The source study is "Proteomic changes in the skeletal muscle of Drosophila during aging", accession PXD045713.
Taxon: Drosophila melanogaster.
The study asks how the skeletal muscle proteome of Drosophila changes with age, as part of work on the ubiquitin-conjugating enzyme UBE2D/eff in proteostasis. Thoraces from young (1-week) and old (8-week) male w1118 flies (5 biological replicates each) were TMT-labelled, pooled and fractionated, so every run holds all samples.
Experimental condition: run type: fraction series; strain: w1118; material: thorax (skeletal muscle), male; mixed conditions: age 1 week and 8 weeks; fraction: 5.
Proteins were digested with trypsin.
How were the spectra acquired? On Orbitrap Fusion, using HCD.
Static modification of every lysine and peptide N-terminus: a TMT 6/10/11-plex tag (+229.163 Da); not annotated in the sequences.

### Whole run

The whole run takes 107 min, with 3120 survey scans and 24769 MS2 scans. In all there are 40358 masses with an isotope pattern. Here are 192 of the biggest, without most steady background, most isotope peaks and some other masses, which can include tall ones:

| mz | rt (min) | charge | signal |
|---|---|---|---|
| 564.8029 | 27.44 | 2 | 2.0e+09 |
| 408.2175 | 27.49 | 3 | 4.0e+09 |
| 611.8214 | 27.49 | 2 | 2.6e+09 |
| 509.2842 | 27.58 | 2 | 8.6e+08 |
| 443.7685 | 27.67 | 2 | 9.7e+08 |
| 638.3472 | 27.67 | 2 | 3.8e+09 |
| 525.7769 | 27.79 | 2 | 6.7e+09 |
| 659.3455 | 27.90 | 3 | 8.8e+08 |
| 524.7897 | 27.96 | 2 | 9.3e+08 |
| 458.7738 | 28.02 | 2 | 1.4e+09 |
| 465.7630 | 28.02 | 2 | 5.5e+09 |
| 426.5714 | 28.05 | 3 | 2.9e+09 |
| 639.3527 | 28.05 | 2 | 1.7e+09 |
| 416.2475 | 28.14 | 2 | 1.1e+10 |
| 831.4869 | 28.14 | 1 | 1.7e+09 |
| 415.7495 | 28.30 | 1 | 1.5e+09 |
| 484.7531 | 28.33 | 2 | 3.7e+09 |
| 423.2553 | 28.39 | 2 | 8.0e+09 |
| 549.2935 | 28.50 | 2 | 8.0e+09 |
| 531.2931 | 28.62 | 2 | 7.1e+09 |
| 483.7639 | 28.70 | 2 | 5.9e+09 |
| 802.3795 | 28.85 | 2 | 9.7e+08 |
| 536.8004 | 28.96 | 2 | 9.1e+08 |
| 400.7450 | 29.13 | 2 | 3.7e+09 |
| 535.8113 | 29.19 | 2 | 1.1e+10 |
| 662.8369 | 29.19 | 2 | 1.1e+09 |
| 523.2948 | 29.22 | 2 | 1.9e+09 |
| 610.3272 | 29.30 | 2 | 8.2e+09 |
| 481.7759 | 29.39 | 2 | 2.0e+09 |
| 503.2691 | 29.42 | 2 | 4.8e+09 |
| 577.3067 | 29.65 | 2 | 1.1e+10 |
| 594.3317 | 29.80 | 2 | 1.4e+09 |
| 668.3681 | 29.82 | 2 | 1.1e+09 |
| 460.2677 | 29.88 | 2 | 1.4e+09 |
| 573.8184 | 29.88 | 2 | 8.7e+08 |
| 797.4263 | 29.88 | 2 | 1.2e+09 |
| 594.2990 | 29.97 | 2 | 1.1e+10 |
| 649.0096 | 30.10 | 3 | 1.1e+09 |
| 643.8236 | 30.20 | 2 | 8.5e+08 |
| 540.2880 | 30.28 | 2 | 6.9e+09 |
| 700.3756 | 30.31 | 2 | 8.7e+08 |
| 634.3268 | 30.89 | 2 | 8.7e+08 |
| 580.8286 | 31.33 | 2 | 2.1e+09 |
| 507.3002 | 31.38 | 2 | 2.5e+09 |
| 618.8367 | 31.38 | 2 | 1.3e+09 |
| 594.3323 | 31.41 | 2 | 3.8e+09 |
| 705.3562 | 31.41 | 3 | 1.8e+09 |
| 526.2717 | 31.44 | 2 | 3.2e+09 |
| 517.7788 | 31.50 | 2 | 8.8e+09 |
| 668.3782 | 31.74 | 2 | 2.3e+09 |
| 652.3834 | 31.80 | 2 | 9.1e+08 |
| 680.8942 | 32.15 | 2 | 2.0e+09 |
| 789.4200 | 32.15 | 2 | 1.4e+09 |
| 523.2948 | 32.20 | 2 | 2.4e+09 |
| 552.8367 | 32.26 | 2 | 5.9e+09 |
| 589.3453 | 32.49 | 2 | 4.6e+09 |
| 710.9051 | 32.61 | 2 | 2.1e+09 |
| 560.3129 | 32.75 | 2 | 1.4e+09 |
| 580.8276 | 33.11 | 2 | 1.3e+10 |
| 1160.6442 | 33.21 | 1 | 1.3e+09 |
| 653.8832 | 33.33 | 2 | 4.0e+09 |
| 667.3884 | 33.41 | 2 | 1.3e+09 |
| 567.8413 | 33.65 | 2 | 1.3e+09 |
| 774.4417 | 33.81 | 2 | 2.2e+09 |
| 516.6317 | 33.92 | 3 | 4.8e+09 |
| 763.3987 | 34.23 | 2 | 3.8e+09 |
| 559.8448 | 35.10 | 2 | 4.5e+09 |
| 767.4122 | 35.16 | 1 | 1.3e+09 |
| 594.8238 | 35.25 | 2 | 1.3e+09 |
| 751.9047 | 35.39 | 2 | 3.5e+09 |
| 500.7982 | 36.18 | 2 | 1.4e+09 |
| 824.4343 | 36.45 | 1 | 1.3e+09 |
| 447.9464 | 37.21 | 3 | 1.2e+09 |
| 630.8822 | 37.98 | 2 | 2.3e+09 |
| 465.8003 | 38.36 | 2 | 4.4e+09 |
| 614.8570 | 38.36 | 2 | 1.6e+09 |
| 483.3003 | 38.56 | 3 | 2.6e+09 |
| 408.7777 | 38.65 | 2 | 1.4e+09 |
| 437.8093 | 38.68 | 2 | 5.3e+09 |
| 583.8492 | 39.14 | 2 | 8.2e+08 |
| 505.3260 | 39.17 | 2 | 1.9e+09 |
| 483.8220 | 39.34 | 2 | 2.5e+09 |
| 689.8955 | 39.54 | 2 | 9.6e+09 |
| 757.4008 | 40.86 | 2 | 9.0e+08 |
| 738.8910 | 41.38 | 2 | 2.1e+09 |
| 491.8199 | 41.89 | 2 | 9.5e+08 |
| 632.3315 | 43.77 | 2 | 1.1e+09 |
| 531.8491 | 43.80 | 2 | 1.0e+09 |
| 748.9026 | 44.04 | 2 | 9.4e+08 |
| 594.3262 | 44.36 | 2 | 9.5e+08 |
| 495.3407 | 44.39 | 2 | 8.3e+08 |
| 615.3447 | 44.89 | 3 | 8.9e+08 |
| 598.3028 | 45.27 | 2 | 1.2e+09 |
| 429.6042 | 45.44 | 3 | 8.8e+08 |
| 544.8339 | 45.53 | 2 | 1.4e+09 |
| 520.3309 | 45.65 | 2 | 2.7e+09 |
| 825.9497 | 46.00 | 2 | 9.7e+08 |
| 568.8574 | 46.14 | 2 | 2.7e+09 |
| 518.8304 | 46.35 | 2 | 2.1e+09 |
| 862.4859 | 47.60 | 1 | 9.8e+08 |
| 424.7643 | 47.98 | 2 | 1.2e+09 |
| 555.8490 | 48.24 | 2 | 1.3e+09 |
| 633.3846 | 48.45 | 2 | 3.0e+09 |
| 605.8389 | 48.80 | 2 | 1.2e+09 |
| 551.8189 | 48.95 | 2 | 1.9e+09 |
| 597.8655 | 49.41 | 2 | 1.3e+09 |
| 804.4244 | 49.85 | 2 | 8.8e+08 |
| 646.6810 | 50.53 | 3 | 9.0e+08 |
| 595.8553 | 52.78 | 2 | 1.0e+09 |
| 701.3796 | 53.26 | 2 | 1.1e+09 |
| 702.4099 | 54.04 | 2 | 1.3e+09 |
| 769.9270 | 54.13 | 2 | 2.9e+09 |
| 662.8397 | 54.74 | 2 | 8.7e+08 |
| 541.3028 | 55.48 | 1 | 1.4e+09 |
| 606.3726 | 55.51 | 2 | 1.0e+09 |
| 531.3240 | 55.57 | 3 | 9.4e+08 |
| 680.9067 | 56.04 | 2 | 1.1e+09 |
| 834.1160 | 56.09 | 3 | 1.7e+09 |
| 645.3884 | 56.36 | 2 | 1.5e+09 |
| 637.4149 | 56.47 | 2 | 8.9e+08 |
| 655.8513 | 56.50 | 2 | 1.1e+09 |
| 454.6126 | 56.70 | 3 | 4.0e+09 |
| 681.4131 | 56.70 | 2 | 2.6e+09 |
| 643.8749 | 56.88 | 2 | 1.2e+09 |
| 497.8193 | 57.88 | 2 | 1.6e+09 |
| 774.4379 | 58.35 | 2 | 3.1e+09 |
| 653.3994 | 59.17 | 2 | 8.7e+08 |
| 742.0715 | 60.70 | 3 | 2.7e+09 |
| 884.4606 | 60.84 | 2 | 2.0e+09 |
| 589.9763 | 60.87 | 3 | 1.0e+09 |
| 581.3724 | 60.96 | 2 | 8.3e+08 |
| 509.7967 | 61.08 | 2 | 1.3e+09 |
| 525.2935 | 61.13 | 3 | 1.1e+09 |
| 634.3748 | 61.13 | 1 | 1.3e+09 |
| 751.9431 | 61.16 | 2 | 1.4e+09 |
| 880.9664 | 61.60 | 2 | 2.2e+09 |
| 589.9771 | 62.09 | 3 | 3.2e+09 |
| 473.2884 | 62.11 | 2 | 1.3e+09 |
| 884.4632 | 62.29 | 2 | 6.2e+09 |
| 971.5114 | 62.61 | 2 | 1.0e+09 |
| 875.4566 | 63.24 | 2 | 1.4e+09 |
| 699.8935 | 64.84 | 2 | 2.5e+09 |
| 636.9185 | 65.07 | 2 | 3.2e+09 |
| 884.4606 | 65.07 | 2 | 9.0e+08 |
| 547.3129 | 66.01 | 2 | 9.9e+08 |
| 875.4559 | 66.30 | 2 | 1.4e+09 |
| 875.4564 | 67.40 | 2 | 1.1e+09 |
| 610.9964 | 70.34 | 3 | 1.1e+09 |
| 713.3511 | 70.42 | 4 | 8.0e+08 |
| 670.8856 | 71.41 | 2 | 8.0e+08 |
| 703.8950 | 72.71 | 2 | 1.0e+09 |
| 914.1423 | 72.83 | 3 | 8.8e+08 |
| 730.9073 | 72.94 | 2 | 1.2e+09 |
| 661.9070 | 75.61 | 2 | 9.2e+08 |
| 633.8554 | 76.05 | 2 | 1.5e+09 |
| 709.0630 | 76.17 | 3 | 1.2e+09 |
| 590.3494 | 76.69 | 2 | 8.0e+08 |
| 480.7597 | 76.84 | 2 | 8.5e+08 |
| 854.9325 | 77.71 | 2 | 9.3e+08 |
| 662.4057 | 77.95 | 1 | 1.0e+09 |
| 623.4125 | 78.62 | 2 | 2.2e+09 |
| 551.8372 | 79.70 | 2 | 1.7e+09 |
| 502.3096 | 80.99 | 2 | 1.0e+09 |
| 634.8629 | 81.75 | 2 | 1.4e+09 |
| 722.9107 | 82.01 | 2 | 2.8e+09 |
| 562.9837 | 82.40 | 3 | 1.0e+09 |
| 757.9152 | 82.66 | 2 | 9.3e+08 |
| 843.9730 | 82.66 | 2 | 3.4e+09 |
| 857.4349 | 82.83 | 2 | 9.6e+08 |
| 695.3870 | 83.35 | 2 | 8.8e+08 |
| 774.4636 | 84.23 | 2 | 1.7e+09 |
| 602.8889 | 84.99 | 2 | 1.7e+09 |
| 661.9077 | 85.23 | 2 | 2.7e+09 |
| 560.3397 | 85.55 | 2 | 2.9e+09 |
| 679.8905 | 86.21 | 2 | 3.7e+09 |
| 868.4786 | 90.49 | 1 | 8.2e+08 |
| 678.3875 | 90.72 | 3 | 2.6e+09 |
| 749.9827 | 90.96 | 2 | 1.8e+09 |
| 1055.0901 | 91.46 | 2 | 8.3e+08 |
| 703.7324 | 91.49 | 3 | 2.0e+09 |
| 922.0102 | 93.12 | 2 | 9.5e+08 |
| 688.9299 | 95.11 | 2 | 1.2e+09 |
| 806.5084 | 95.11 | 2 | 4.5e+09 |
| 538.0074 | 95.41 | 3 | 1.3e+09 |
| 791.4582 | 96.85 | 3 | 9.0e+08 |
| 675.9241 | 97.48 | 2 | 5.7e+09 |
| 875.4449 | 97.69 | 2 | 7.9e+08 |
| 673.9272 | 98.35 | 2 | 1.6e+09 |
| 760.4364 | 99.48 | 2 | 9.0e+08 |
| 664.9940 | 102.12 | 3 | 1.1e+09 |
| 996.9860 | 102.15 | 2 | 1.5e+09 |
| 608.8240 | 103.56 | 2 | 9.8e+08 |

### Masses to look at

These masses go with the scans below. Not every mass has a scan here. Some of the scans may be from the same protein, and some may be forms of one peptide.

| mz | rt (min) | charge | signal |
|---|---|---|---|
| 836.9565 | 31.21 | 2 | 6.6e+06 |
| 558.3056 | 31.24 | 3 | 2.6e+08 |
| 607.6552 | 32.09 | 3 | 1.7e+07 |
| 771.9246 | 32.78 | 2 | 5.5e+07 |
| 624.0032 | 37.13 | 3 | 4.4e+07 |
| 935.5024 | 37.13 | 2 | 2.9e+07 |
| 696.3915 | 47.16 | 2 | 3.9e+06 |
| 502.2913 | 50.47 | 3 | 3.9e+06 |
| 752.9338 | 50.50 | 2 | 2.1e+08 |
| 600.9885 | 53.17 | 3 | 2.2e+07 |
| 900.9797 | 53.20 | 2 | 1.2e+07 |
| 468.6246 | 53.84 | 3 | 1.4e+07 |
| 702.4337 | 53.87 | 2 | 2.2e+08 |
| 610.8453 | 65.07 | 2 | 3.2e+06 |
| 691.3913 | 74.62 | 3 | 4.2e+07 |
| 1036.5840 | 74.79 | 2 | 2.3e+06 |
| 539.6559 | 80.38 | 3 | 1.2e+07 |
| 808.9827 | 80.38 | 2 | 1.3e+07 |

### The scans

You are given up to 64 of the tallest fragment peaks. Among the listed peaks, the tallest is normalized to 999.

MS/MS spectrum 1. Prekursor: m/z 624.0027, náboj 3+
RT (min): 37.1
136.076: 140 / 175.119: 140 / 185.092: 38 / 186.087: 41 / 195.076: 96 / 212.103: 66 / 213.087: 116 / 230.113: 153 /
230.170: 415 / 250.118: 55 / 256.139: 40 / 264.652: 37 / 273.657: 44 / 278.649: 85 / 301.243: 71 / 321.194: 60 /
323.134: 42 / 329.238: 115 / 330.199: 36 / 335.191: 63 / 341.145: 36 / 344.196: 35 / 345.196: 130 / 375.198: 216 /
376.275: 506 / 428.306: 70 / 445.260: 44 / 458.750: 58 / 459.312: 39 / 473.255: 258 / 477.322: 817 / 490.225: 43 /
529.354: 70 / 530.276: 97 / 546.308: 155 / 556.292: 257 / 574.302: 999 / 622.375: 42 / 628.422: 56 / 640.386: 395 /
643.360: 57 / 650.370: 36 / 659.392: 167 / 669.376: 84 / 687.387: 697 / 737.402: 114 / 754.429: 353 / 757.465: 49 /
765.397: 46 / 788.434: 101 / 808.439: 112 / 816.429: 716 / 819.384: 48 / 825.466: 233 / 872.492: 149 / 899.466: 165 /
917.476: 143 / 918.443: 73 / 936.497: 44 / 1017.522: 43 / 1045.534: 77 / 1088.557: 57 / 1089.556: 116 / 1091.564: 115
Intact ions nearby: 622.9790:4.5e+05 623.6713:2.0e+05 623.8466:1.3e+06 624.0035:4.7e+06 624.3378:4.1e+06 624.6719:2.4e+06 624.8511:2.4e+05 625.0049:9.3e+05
Leading candidate: DQTIETQANYTK - firm, 99%
Protein: Muscle-specific protein 300 kDa (Msp300, M9MRD1)
Marked peaks: 136.08 (Imm-Y), 186.09 (internal AN), 212.10 (internal QT-18), 230.11 (internal QT), 230.17 (cleaved tag), 345.20 (b1), 376.28 (y1), 445.26 (a2), 459.31 (y2-18), 473.26 (b2), 477.32 (y2), 546.31 (a3), 556.29 (b3-18), 574.30 (b3), 622.38 (y3-18), 640.39 (y3), 659.39 (a4), 669.38 (b4-18), 687.39 (b4), 737.40 (y4-17), 754.43 (y4), 788.43 (a5), 808.44 (y5-17), 816.43 (b5), 825.47 (y5), 899.47 (b6-18), 917.48 (b6), 936.50 (y6-17), 1045.53 (b7)

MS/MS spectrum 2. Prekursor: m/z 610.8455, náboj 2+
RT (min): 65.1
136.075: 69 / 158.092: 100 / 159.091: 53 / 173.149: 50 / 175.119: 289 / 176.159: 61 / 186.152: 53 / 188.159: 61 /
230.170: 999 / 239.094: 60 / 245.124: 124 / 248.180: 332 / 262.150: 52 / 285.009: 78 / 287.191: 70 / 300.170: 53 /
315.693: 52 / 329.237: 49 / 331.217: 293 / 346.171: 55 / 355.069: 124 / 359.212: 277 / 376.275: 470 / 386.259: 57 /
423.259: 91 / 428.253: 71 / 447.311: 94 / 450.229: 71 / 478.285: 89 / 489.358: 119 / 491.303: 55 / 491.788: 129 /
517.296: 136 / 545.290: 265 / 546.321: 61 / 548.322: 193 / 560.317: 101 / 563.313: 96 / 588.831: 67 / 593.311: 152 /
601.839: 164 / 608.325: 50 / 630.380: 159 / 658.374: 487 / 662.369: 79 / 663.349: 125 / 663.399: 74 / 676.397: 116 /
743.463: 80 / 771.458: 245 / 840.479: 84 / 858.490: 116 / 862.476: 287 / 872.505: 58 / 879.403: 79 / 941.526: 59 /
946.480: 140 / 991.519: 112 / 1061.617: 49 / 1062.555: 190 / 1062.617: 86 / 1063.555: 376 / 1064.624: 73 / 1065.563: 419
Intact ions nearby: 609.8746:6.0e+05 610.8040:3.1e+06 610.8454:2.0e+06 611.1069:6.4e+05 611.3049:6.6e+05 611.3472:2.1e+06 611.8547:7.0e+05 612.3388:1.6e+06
Leading candidate: EWLLSTSR - firm, 99%
Protein: Muscle-specific protein 300 kDa (Msp300, M9MRD1)
Marked peaks: 158.09 (y1-17), 159.09 (Imm-W), 175.12 (y1), 230.17 (cleaved tag), 245.12 (y2-17), 262.15 (y2), 331.22 (a1), 346.17 (y3-17), 359.21 (b1), 450.23 (y4), 517.30 (a2), 545.29 (b2), 563.31 (y5), 601.84 (parent-18^2), 630.38 (a3), 658.37 (b3), 676.40 (y6), 743.46 (a4), 771.46 (b4), 840.48 (b5-18), 858.49 (b5), 862.48 (y7), 941.53 (b6-18)

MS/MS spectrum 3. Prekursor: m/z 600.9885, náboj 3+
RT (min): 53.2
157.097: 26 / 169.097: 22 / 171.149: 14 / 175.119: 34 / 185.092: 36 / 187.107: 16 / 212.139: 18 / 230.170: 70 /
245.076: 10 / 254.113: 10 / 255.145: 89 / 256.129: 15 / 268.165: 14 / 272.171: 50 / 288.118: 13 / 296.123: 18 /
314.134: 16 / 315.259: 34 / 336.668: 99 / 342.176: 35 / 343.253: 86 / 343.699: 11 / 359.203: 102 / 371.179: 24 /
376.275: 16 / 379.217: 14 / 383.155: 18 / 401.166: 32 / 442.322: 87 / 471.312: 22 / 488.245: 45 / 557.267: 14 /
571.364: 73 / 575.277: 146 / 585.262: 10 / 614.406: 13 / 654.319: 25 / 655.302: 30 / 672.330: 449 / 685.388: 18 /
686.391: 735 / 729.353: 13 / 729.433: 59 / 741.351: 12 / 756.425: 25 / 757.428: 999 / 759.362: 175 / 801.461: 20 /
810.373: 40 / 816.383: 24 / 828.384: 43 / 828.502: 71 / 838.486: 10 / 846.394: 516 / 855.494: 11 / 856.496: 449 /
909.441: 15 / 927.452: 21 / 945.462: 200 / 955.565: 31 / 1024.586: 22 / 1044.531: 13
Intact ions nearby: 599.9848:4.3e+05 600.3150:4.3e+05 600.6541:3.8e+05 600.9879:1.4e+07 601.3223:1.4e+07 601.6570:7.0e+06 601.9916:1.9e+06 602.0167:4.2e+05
Leading candidate: IVEDAVVSSPSESPR - firm, 99%
Protein: Muscle-specific protein 300 kDa (Msp300, M9MRD1)
Marked peaks: 157.10 (internal SP-28), 169.10 (internal VS-18), 175.12 (y1), 185.09 (internal SP), 187.11 (internal VS), 230.17 (cleaved tag), 245.08 (internal ED), 255.15 (y2-17), 272.17 (y2), 296.12 (internal PSE-18), 314.13 (internal PSE), 315.26 (a1), 336.67 (y6^2), 342.18 (y3-17), 343.25 (b1), 359.20 (y3), 371.18 (y7-18^2), 401.17 (internal SPSE), 442.32 (b2), 488.25 (y4), 557.27 (y5-18), 571.36 (b3), 575.28 (y5), 654.32 (y6-18), 655.30 (y6-17), 672.33 (y6), 686.39 (b4), 729.43 (a5), 741.35 (y7-18), 757.43 (b5), 759.36 (y7), 828.38 (y8-18), 828.50 (a6), 838.49 (b6-18), 846.39 (y8), 856.50 (b6), 927.45 (y9-18), 945.46 (y9), 955.57 (b7), 1024.59 (b8-18), 1044.53 (y10)

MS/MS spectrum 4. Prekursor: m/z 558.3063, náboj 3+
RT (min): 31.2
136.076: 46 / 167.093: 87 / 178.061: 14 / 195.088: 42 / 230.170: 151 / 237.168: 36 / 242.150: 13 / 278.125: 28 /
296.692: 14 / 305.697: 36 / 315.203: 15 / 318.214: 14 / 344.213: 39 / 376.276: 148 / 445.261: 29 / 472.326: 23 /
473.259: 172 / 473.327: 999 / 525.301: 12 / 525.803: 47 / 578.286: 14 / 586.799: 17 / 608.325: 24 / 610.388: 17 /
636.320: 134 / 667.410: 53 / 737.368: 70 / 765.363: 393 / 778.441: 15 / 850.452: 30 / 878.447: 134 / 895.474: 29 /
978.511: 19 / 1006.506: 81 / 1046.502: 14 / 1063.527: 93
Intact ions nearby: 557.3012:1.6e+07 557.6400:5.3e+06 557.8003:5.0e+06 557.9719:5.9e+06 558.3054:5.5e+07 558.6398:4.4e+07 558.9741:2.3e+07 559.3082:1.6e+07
Leading candidate: NEYELQGHPK - firm, 99%
Protein: Muscle-specific protein 300 kDa (Msp300, M9MRD1)
Marked peaks: 136.08 (Imm-Y), 167.09 (internal GH-28), 195.09 (internal GH), 230.17 (cleaved tag), 237.17 (y2^2), 242.15 (internal LQ), 305.70 (y3^2), 344.21 (b1), 376.28 (y1), 445.26 (a2), 473.26 (b2), 473.33 (y2), 608.33 (a3), 610.39 (y3), 636.32 (b3), 667.41 (y4), 737.37 (a4), 765.36 (b4), 778.44 (y5-17), 850.45 (a5), 878.45 (b5), 978.51 (a6), 1006.51 (b6), 1046.50 (b7-17), 1063.53 (b7)

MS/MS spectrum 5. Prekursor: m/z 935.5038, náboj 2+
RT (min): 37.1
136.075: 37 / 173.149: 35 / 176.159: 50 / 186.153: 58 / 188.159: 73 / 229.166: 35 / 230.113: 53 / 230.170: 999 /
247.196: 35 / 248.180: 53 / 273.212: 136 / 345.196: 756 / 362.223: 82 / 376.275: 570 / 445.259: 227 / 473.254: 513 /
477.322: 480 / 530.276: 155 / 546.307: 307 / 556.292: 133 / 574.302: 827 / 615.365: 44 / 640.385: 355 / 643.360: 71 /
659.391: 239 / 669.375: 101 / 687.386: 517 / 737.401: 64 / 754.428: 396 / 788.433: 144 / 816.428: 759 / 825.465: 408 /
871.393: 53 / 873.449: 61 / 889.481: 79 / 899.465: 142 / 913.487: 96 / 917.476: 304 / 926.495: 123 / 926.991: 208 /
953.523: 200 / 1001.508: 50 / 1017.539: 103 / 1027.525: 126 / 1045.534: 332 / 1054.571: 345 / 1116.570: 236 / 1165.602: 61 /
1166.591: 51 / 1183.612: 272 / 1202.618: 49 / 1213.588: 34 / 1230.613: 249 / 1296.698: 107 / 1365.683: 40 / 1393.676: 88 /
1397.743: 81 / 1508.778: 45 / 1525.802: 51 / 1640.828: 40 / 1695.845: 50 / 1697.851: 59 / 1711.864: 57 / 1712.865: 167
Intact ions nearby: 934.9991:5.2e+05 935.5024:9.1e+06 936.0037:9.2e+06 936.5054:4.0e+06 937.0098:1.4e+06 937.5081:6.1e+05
The same neutral mass as scan 1, in a different charge state and at about the same time. Recurring here: scan 1's b5, b6, b7, y1, y2, y3, y4 and y5.
Leading candidate: DQTIETQANYTK - firm, 99%
Protein: Muscle-specific protein 300 kDa (Msp300, M9MRD1)
Marked peaks: 136.08 (Imm-Y), 230.11 (internal QT), 230.17 (cleaved tag), 345.20 (b1), 376.28 (y1), 445.26 (a2), 473.25 (b2), 477.32 (y2), 546.31 (a3), 556.29 (b3-18), 574.30 (b3), 640.39 (y3), 659.39 (a4), 669.38 (b4-18), 687.39 (b4), 737.40 (y4-17), 754.43 (y4), 788.43 (a5), 816.43 (b5), 825.47 (y5), 889.48 (a6), 899.47 (b6-18), 917.48 (b6), 926.50 (parent-18^2), 926.99 (parent-17^2), 953.52 (y6), 1017.54 (a7), 1027.53 (b7-18), 1045.53 (b7), 1054.57 (y7), 1116.57 (b8), 1165.60 (y8-18), 1166.59 (y8-17), 1183.61 (y8), 1202.62 (a9), 1213.59 (b9-17), 1230.61 (b9), 1296.70 (y9), 1365.68 (a10), 1393.68 (b10), 1397.74 (y10), 1508.78 (y11-17), 1525.80 (y11)

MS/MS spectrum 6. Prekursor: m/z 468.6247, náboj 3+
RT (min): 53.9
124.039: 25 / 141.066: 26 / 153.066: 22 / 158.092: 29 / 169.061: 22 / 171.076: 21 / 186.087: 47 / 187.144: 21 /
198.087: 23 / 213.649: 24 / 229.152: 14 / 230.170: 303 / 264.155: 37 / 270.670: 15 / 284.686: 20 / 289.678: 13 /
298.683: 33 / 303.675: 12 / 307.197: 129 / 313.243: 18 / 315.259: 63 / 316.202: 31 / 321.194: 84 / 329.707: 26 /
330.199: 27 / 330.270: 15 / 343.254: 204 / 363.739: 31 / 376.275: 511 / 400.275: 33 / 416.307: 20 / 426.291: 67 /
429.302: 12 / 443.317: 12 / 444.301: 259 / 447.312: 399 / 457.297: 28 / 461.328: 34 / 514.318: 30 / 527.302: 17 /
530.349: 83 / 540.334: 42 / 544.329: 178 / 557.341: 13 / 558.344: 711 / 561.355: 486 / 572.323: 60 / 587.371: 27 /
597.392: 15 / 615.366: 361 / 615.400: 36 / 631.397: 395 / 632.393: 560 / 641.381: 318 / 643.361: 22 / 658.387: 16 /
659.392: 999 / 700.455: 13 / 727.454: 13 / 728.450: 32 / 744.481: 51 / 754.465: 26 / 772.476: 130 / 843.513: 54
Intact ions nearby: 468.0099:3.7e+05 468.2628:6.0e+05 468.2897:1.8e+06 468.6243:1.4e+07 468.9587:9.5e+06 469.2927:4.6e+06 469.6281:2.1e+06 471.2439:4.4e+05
Leading candidate: LTNTLANAK - firm, 99%
Protein: Muscle-specific protein 300 kDa (Msp300, M9MRD1)
Marked peaks: 158.09 (internal AN-28), 186.09 (internal AN), 230.17 (cleaved tag), 315.26 (a1), 343.25 (b1), 376.28 (y1), 416.31 (a2), 426.29 (b2-18), 429.30 (y2-18), 444.30 (b2), 447.31 (y2), 530.35 (a3), 540.33 (b3-18), 544.33 (y3-17), 558.34 (b3), 561.36 (y3), 615.37 (y4-17), 631.40 (a4), 632.39 (y4), 641.38 (b4-18), 659.39 (b4), 728.45 (y5-17), 744.48 (a5), 754.47 (b5-18), 772.48 (b5), 843.51 (b6)

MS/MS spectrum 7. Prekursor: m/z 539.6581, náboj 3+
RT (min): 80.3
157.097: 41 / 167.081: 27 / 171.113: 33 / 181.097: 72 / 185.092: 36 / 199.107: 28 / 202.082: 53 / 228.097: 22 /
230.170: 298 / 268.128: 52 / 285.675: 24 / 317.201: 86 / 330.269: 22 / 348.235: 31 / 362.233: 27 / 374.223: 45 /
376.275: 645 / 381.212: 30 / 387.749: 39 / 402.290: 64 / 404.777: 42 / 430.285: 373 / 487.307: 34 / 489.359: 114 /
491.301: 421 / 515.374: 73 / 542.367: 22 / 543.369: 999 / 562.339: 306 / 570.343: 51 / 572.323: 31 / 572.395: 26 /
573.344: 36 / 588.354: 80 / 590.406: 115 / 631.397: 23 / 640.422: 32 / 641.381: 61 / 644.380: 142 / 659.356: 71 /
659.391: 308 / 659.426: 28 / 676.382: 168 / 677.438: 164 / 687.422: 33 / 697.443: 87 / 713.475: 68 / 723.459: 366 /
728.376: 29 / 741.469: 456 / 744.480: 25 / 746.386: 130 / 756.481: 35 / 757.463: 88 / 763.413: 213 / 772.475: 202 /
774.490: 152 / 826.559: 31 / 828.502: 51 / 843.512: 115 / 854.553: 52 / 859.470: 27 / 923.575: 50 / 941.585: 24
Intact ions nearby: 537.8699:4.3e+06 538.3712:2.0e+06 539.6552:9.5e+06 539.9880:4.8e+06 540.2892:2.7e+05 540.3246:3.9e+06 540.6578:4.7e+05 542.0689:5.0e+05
Leading candidate: SILPTLSNADK - firm, 99%
Protein: Muscle-specific protein 300 kDa (Msp300, M9MRD1)
Marked peaks: 171.11 (internal PT-28), 181.10 (internal PT-18), 199.11 (internal PT), 202.08 (internal SN), 230.17 (cleaved tag), 317.20 (b1), 376.28 (y1), 402.29 (a2), 430.29 (b2), 491.30 (y2), 515.37 (a3), 543.37 (b3), 562.34 (y3), 640.42 (b4), 659.36 (y4-17), 676.38 (y4), 713.48 (a5), 723.46 (b5-18), 741.47 (b5), 746.39 (y5-17), 763.41 (y5), 826.56 (a6), 854.55 (b6), 859.47 (y6-17), 923.58 (b7-18), 941.59 (b7)

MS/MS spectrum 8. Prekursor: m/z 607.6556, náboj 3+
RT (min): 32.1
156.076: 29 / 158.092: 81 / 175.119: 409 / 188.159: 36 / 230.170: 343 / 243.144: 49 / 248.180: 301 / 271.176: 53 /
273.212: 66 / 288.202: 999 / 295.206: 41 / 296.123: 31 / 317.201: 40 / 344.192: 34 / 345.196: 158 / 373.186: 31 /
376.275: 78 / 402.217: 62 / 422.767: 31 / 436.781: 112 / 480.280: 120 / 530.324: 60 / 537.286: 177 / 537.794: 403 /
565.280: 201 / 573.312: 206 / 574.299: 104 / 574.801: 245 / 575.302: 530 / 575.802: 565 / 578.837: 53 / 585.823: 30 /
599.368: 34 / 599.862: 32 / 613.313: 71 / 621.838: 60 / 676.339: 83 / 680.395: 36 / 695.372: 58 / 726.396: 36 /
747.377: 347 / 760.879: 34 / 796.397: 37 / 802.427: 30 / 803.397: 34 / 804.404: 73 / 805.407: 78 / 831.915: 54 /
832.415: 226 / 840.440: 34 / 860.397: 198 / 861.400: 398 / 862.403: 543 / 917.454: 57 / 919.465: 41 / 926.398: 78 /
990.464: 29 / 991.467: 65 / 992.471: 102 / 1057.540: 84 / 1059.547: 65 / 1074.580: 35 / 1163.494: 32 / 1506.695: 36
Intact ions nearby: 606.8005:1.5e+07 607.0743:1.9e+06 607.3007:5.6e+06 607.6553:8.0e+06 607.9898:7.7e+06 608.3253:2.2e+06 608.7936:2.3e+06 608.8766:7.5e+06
Leading candidate: AKGEDDAPFQER - firm, 99%
Protein: GH08896p (Dmel\CG12024, Q8SZU6)
Marked peaks: 158.09 (y1-17), 175.12 (y1), 230.17 (cleaved tag), 273.21 (a1), 373.19 (internal PFQ), 422.77 (b4^2), 480.28 (b5^2), 537.79 (b6^2), 573.31 (b7^2), 621.84 (b8^2), 676.34 (y5), 695.37 (b9^2), 747.38 (y6), 760.88 (y11^2), 862.40 (y7), 1074.58 (b6), 1163.49 (y10)

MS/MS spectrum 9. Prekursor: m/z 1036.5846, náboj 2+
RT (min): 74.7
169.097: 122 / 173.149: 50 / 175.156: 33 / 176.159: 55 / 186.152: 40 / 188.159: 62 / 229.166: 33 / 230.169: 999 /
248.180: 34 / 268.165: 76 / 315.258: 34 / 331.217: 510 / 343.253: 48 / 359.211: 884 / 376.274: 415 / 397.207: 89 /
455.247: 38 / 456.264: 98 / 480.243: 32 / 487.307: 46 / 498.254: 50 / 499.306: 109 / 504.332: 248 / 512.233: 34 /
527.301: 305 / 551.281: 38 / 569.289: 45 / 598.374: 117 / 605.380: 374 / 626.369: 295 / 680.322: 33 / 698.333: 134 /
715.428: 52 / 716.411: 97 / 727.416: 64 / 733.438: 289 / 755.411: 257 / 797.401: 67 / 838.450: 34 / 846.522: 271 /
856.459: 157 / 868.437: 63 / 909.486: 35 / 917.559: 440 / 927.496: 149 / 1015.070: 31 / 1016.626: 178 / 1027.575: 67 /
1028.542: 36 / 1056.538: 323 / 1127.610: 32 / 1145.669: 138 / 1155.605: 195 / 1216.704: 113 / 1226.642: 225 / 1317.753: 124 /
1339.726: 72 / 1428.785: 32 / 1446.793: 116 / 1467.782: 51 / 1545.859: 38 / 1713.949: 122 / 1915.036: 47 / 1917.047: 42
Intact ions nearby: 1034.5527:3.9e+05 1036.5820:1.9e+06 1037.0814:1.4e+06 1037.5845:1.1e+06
Leading candidate: EPAVETAEVALQTQK - firm, 99%
Protein: Muscle-specific protein 300 kDa (Msp300, M9MRD1)
Marked peaks: 169.10 (internal PA), 230.17 (cleaved tag), 268.17 (internal PAV), 331.22 (a1), 359.21 (b1), 376.27 (y1), 397.21 (internal PAVE), 456.26 (b2), 487.31 (y2-17), 498.25 (internal PAVET), 499.31 (a3), 504.33 (y2), 527.30 (b3), 569.29 (internal PAVETA), 598.37 (a4), 605.38 (y3), 626.37 (b4), 715.43 (y4-18), 716.41 (y4-17), 727.42 (a5), 733.44 (y4), 755.41 (b5), 838.45 (b6-18), 846.52 (y5), 856.46 (b6), 909.49 (b7-18), 917.56 (y6), 927.50 (b7), 1016.63 (y7), 1027.58 (parent-18^2), 1028.54 (a8), 1056.54 (b8), 1127.61 (a9), 1145.67 (y8), 1155.61 (b9), 1216.70 (y9), 1226.64 (b10), 1317.75 (y10), 1339.73 (b11), 1428.79 (y11-18), 1446.79 (y11), 1467.78 (b12), 1545.86 (y12), 1713.95 (y14)

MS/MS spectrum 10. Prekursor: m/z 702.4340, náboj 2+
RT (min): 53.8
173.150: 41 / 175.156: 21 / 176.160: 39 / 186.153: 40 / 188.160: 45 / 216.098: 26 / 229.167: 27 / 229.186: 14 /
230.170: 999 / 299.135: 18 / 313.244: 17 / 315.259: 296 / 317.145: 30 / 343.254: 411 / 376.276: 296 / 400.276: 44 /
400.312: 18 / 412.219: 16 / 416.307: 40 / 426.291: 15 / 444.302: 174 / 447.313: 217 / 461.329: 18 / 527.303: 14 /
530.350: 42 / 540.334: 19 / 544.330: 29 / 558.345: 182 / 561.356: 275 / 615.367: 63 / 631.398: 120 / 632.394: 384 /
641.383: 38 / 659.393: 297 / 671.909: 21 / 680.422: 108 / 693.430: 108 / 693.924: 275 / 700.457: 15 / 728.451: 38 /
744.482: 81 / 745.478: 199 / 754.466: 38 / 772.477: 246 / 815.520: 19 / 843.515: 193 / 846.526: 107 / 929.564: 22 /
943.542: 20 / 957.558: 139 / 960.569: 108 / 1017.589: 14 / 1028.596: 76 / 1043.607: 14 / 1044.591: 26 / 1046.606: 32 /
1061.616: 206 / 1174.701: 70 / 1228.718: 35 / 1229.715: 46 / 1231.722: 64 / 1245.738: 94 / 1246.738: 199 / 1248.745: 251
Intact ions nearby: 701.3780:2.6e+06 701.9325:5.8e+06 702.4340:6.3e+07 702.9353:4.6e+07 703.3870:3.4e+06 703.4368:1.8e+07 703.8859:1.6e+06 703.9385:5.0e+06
The same neutral mass as scan 6, in a different charge state and at about the same time. Recurring here: that scan's b3, b4, b5, b6, y1, y2, y3 and y4.
Leading candidate: LTNTLANAK - firm, 99%
Protein: Muscle-specific protein 300 kDa (Msp300, M9MRD1)
Marked peaks: 216.10 (internal TN), 230.17 (cleaved tag), 299.14 (internal TNT-18), 315.26 (a1), 317.15 (internal TNT), 343.25 (b1), 376.28 (y1), 416.31 (a2), 426.29 (b2-18), 444.30 (b2), 447.31 (y2), 530.35 (a3), 540.33 (b3-18), 544.33 (y3-17), 558.35 (b3), 561.36 (y3), 615.37 (y4-17), 631.40 (a4), 632.39 (y4), 641.38 (b4-18), 659.39 (b4), 693.43 (parent-18^2), 693.92 (parent-17^2), 728.45 (y5-17), 744.48 (a5), 745.48 (y5), 754.47 (b5-18), 772.48 (b5), 815.52 (a6), 843.52 (b6), 846.53 (y6), 929.56 (a7), 943.54 (y7-17), 957.56 (b7), 960.57 (y7), 1028.60 (b8), 1043.61 (y8-18), 1044.59 (y8-17), 1061.62 (y8)

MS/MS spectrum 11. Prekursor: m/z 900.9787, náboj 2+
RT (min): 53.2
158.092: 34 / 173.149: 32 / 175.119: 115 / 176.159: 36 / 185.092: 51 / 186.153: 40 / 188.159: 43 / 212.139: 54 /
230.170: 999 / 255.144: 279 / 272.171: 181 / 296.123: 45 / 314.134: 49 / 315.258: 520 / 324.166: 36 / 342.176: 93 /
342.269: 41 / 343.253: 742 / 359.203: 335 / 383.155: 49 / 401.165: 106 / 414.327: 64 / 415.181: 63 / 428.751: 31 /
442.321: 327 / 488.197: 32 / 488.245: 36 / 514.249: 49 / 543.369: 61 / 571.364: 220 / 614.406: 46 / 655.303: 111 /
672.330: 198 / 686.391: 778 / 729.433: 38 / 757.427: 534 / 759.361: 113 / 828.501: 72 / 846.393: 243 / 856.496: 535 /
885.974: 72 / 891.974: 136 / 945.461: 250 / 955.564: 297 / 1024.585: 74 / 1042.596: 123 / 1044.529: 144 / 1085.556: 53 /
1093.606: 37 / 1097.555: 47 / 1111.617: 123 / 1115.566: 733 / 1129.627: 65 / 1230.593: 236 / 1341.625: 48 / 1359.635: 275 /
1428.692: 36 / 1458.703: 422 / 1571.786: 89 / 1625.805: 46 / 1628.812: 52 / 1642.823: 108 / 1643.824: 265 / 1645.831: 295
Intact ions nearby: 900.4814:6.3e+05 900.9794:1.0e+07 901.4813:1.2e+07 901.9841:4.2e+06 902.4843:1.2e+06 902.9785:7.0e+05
Same neutral mass as scan 3, in a different charge state and at about the same time. Recurring here: scan 3's y2, y3, y4, y6, y7, y8, y9 and y10.
Leading candidate: IVEDAVVSSPSESPR - firm, 99%
Protein: Muscle-specific protein 300 kDa (Msp300, M9MRD1)
Marked peaks: 158.09 (y1-17), 175.12 (y1), 185.09 (internal SP), 230.17 (cleaved tag), 255.14 (y2-17), 272.17 (y2), 296.12 (internal PSE-18), 314.13 (internal PSE), 315.26 (a1), 342.18 (y3-17), 343.25 (b1), 359.20 (y3), 401.17 (internal SPSE), 414.33 (a2), 415.18 (internal VEDA), 442.32 (b2), 488.25 (y4), 543.37 (a3), 571.36 (b3), 655.30 (y6-17), 672.33 (y6), 686.39 (b4), 729.43 (a5), 757.43 (b5), 759.36 (y7), 828.50 (a6), 846.39 (y8), 856.50 (b6), 891.97 (parent-18^2), 945.46 (y9), 955.56 (b7), 1024.59 (b8-18), 1042.60 (b8), 1044.53 (y10), 1097.56 (y11-18), 1111.62 (b9-18), 1115.57 (y11), 1129.63 (b9), 1230.59 (y12), 1341.63 (y13-18), 1359.64 (y13), 1458.70 (y14)

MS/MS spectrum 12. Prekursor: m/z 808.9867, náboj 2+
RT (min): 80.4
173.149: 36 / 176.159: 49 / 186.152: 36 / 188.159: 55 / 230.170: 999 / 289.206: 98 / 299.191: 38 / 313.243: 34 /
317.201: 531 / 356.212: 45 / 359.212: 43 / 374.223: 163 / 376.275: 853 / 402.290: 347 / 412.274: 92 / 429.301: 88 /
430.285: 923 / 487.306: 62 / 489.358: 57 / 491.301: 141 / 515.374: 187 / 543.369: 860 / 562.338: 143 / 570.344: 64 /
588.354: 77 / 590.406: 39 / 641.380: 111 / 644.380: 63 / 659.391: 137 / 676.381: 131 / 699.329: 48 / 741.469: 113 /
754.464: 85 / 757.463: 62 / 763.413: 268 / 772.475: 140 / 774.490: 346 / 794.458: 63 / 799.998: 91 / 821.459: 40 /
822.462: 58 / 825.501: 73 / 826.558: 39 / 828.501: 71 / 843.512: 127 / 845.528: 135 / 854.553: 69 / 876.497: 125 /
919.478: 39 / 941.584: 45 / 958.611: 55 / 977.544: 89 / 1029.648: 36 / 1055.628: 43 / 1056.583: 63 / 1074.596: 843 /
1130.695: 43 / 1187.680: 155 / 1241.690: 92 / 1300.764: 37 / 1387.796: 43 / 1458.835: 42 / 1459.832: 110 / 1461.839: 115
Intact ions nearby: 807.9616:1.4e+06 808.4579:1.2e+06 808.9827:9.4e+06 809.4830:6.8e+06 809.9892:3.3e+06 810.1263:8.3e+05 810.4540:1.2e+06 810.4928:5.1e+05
The same neutral mass as scan 7, at another charge and at about the same time. Recurring here: scan 7's b5, b6, b7, y1, y2, y3, y4 and y5.
Leading candidate: SILPTLSNADK - firm, 99%
Protein: Muscle-specific protein 300 kDa (Msp300, M9MRD1)
Marked peaks: 230.17 (cleaved tag), 289.21 (a1), 317.20 (b1), 376.28 (y1), 402.29 (a2), 412.27 (b2-18), 430.29 (b2), 491.30 (y2), 515.37 (a3), 543.37 (b3), 562.34 (y3), 676.38 (y4), 741.47 (b5), 763.41 (y5), 826.56 (a6), 854.55 (b6), 876.50 (y6), 941.58 (b7), 977.54 (y7), 1055.63 (b8), 1056.58 (y8-18), 1074.60 (y8), 1187.68 (y9), 1241.69 (b10), 1300.76 (y10)

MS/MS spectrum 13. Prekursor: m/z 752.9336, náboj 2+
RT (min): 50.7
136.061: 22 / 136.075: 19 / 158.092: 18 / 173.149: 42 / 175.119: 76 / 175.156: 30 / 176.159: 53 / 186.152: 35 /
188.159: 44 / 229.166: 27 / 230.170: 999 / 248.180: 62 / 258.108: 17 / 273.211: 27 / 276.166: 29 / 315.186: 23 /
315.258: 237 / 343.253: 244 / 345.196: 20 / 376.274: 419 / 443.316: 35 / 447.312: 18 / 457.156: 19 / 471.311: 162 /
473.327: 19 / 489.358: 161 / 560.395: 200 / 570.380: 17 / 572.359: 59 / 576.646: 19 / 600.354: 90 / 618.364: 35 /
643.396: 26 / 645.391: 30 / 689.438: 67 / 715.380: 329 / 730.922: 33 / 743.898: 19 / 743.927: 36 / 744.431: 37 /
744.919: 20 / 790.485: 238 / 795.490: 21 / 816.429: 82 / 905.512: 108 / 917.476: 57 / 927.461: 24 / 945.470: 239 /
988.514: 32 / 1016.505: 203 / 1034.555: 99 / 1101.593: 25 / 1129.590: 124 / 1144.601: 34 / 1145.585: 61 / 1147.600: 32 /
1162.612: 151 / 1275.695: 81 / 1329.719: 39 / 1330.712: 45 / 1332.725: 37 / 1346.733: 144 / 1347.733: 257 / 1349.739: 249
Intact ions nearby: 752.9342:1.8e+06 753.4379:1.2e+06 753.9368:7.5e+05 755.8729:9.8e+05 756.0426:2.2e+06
Leading candidate: IQEDTEALK - firm, 99%
Protein: Muscle-specific protein 300 kDa (Msp300, M9MRD1)
Marked peaks: 230.17 (cleaved tag), 258.11 (internal QE), 315.26 (a1), 343.25 (b1), 376.27 (y1), 443.32 (a2), 471.31 (b2), 489.36 (y2), 560.40 (y3), 572.36 (a3), 600.35 (b3), 689.44 (y4), 715.38 (b4), 743.93 (parent-18^2), 744.43 (parent-18^2+i), 790.49 (y5), 816.43 (b5), 905.51 (y6), 917.48 (a6), 927.46 (b6-18), 945.47 (b6), 988.51 (a7), 1016.51 (b7), 1034.56 (y7), 1101.59 (a8), 1129.59 (b8), 1144.60 (y8-18), 1145.59 (y8-17), 1162.61 (y8)

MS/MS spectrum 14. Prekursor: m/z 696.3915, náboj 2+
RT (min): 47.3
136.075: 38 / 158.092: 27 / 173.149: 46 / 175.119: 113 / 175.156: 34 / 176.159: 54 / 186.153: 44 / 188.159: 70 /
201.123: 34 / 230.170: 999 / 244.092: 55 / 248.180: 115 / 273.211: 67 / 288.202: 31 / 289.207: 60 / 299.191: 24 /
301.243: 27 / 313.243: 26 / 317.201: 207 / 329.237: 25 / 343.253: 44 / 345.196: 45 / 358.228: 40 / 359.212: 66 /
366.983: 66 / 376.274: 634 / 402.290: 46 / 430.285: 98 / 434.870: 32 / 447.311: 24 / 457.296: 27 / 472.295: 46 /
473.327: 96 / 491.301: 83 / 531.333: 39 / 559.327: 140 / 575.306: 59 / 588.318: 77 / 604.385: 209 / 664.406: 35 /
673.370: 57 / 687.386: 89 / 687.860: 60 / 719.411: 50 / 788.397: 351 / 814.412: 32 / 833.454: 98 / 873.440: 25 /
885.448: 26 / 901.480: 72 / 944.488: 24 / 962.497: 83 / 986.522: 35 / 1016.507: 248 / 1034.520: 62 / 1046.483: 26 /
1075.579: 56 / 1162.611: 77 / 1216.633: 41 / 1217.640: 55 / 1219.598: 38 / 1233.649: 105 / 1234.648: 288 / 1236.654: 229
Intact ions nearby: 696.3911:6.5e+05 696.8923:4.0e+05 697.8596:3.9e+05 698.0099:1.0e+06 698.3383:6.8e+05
Leading candidate: SLENDLDK - firm, 99%
Protein: Muscle-specific protein 300 kDa (Msp300, M9MRD1)
Marked peaks: 230.17 (cleaved tag), 244.09 (internal EN), 289.21 (a1), 317.20 (b1), 376.27 (y1), 402.29 (a2), 430.29 (b2), 491.30 (y2), 531.33 (a3), 559.33 (b3), 604.39 (y3), 673.37 (b4), 687.39 (parent-18^2), 719.41 (y4), 788.40 (b5), 833.45 (y5), 901.48 (b6), 944.49 (y6-18), 962.50 (y6), 1016.51 (b7), 1075.58 (y7)

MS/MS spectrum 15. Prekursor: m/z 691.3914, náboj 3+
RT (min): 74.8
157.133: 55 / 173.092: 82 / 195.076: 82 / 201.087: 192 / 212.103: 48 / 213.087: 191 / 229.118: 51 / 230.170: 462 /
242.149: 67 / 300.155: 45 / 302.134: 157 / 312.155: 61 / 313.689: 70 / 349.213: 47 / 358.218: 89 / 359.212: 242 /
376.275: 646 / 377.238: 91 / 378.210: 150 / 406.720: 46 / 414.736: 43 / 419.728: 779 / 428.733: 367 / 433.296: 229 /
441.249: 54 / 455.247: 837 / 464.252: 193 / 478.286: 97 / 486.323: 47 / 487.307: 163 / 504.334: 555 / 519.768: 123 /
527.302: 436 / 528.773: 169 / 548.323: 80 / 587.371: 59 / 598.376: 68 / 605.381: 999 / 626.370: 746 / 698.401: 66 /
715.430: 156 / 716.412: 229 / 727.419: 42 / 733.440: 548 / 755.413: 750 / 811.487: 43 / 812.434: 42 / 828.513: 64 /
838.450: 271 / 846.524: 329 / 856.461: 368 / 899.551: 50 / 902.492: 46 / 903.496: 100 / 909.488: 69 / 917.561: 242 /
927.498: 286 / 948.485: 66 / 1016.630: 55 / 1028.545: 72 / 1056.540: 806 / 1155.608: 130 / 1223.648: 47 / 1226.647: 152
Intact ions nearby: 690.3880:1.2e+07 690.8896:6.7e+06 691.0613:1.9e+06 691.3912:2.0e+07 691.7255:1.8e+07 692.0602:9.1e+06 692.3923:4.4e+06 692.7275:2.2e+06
Same neutral mass as scan 9, in a different charge state and at about the same time. Recurring here: that scan's b10, y1, y2, y3, y4, y5, y6 and y7.
Leading candidate: EPAVETAEVALQTQK - firm, 99%
Protein: Muscle-specific protein 300 kDa (Msp300, M9MRD1)
Marked peaks: 173.09 (internal TA), 201.09 (internal AE), 229.12 (internal VE), 230.17 (cleaved tag), 242.15 (internal LQ), 300.16 (internal AVE), 302.13 (internal ETA), 358.22 (y4-18^2), 359.21 (b1), 376.28 (y1), 486.32 (y2-18), 487.31 (y2-17), 504.33 (y2), 527.30 (b3), 587.37 (y3-18), 598.38 (a4), 605.38 (y3), 626.37 (b4), 715.43 (y4-18), 716.41 (y4-17), 727.42 (a5), 733.44 (y4), 755.41 (b5), 828.51 (y5-18), 838.45 (b6-18), 846.52 (y5), 856.46 (b6), 899.55 (y6-18), 909.49 (b7-18), 917.56 (y6), 927.50 (b7), 1016.63 (y7), 1028.55 (a8), 1056.54 (b8), 1155.61 (b9), 1226.65 (b10)

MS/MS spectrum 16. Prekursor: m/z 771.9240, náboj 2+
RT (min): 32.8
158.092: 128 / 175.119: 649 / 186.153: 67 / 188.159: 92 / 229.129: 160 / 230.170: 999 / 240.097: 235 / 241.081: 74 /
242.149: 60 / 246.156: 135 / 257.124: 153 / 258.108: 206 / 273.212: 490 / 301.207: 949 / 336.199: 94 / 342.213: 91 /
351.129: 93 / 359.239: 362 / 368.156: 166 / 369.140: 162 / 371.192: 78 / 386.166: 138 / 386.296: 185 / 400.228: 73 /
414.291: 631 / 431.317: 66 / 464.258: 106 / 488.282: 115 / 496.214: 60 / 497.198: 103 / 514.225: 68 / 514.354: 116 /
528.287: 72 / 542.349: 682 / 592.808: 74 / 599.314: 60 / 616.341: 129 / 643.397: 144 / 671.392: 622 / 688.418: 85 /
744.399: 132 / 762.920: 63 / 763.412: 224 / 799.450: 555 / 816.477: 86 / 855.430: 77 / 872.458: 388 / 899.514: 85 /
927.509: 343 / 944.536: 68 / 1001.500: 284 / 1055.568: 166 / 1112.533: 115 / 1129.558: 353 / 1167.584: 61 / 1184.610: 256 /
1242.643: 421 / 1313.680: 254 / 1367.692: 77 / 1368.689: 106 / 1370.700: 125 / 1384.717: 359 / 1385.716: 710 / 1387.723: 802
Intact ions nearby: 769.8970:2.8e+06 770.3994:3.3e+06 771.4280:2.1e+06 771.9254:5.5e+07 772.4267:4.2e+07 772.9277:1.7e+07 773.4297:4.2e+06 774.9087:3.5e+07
Leading candidate: ALQEQQQELAR - firm, 99%
Protein: Muscle-specific protein 300 kDa (Msp300, M9MRD1)
Marked peaks: 158.09 (y1-17), 175.12 (y1), 229.13 (y2-17), 230.17 (cleaved tag), 240.10 (internal QE-18), 242.15 (internal LQ), 246.16 (y2), 257.12 (internal QQ), 258.11 (internal QE), 273.21 (a1), 301.21 (b1), 342.21 (y3-17), 359.24 (y3), 368.16 (internal QEQ-18), 371.19 (internal LQE), 386.17 (internal QEQ), 386.30 (a2), 414.29 (b2), 488.28 (y4), 514.23 (internal QEQQ), 514.35 (a3), 542.35 (b3), 599.31 (y5-17), 616.34 (y5), 643.40 (a4), 671.39 (b4), 744.40 (y6), 762.92 (parent-18^2), 763.41 (parent-17^2), 799.45 (b5), 855.43 (y7-17), 872.46 (y7), 899.51 (a6), 927.51 (b6), 1001.50 (y8), 1055.57 (b7), 1112.53 (y9-17), 1129.56 (y9), 1167.58 (b8-17), 1184.61 (b8), 1242.64 (y10)

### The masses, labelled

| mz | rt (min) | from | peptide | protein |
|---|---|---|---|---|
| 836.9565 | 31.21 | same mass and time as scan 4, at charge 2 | NEYELQGHPK | Msp300 |
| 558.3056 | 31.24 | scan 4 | NEYELQGHPK | Msp300 |
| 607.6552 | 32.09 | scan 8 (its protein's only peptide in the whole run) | AKGEDDAPFQER | GH08896p (Q8SZU6) (rests on one peptide) |
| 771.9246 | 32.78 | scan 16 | ALQEQQQELAR | Msp300 |
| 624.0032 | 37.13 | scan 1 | DQTIETQANYTK | Msp300 |
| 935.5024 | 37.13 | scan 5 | DQTIETQANYTK | Msp300 |
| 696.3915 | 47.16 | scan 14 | SLENDLDK | Msp300 |
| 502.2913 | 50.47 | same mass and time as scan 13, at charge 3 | IQEDTEALK | Msp300 |
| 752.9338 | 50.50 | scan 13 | IQEDTEALK | Msp300 |
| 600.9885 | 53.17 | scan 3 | IVEDAVVSSPSESPR | Msp300 |
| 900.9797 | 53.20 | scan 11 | IVEDAVVSSPSESPR | Msp300 |
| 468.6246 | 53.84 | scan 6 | LTNTLANAK | Msp300 |
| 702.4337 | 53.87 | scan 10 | LTNTLANAK | Msp300 |
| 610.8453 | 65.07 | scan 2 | EWLLSTSR | Msp300 |
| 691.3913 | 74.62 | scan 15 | EPAVETAEVALQTQK | Msp300 |
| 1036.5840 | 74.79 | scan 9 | EPAVETAEVALQTQK | Msp300 |
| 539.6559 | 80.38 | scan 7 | SILPTLSNADK | Msp300 |
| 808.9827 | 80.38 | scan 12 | SILPTLSNADK | Msp300 |

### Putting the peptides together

- Scans 1, 2, 3, 4, 5, 6, 7, 9, 10, 11, 12, 13, 14, 15 and 16: 10 peptides of Muscle-specific protein 300 kDa (Msp300, M9MRD1). These scans cover residues 5869-5877, 6184-6195, 6861-6870, 7036-7043, 7208-7218, 7646-7654, 8652-8666, 9471-9485, 11236-11246 and 11454-11461 of its 12345 residues.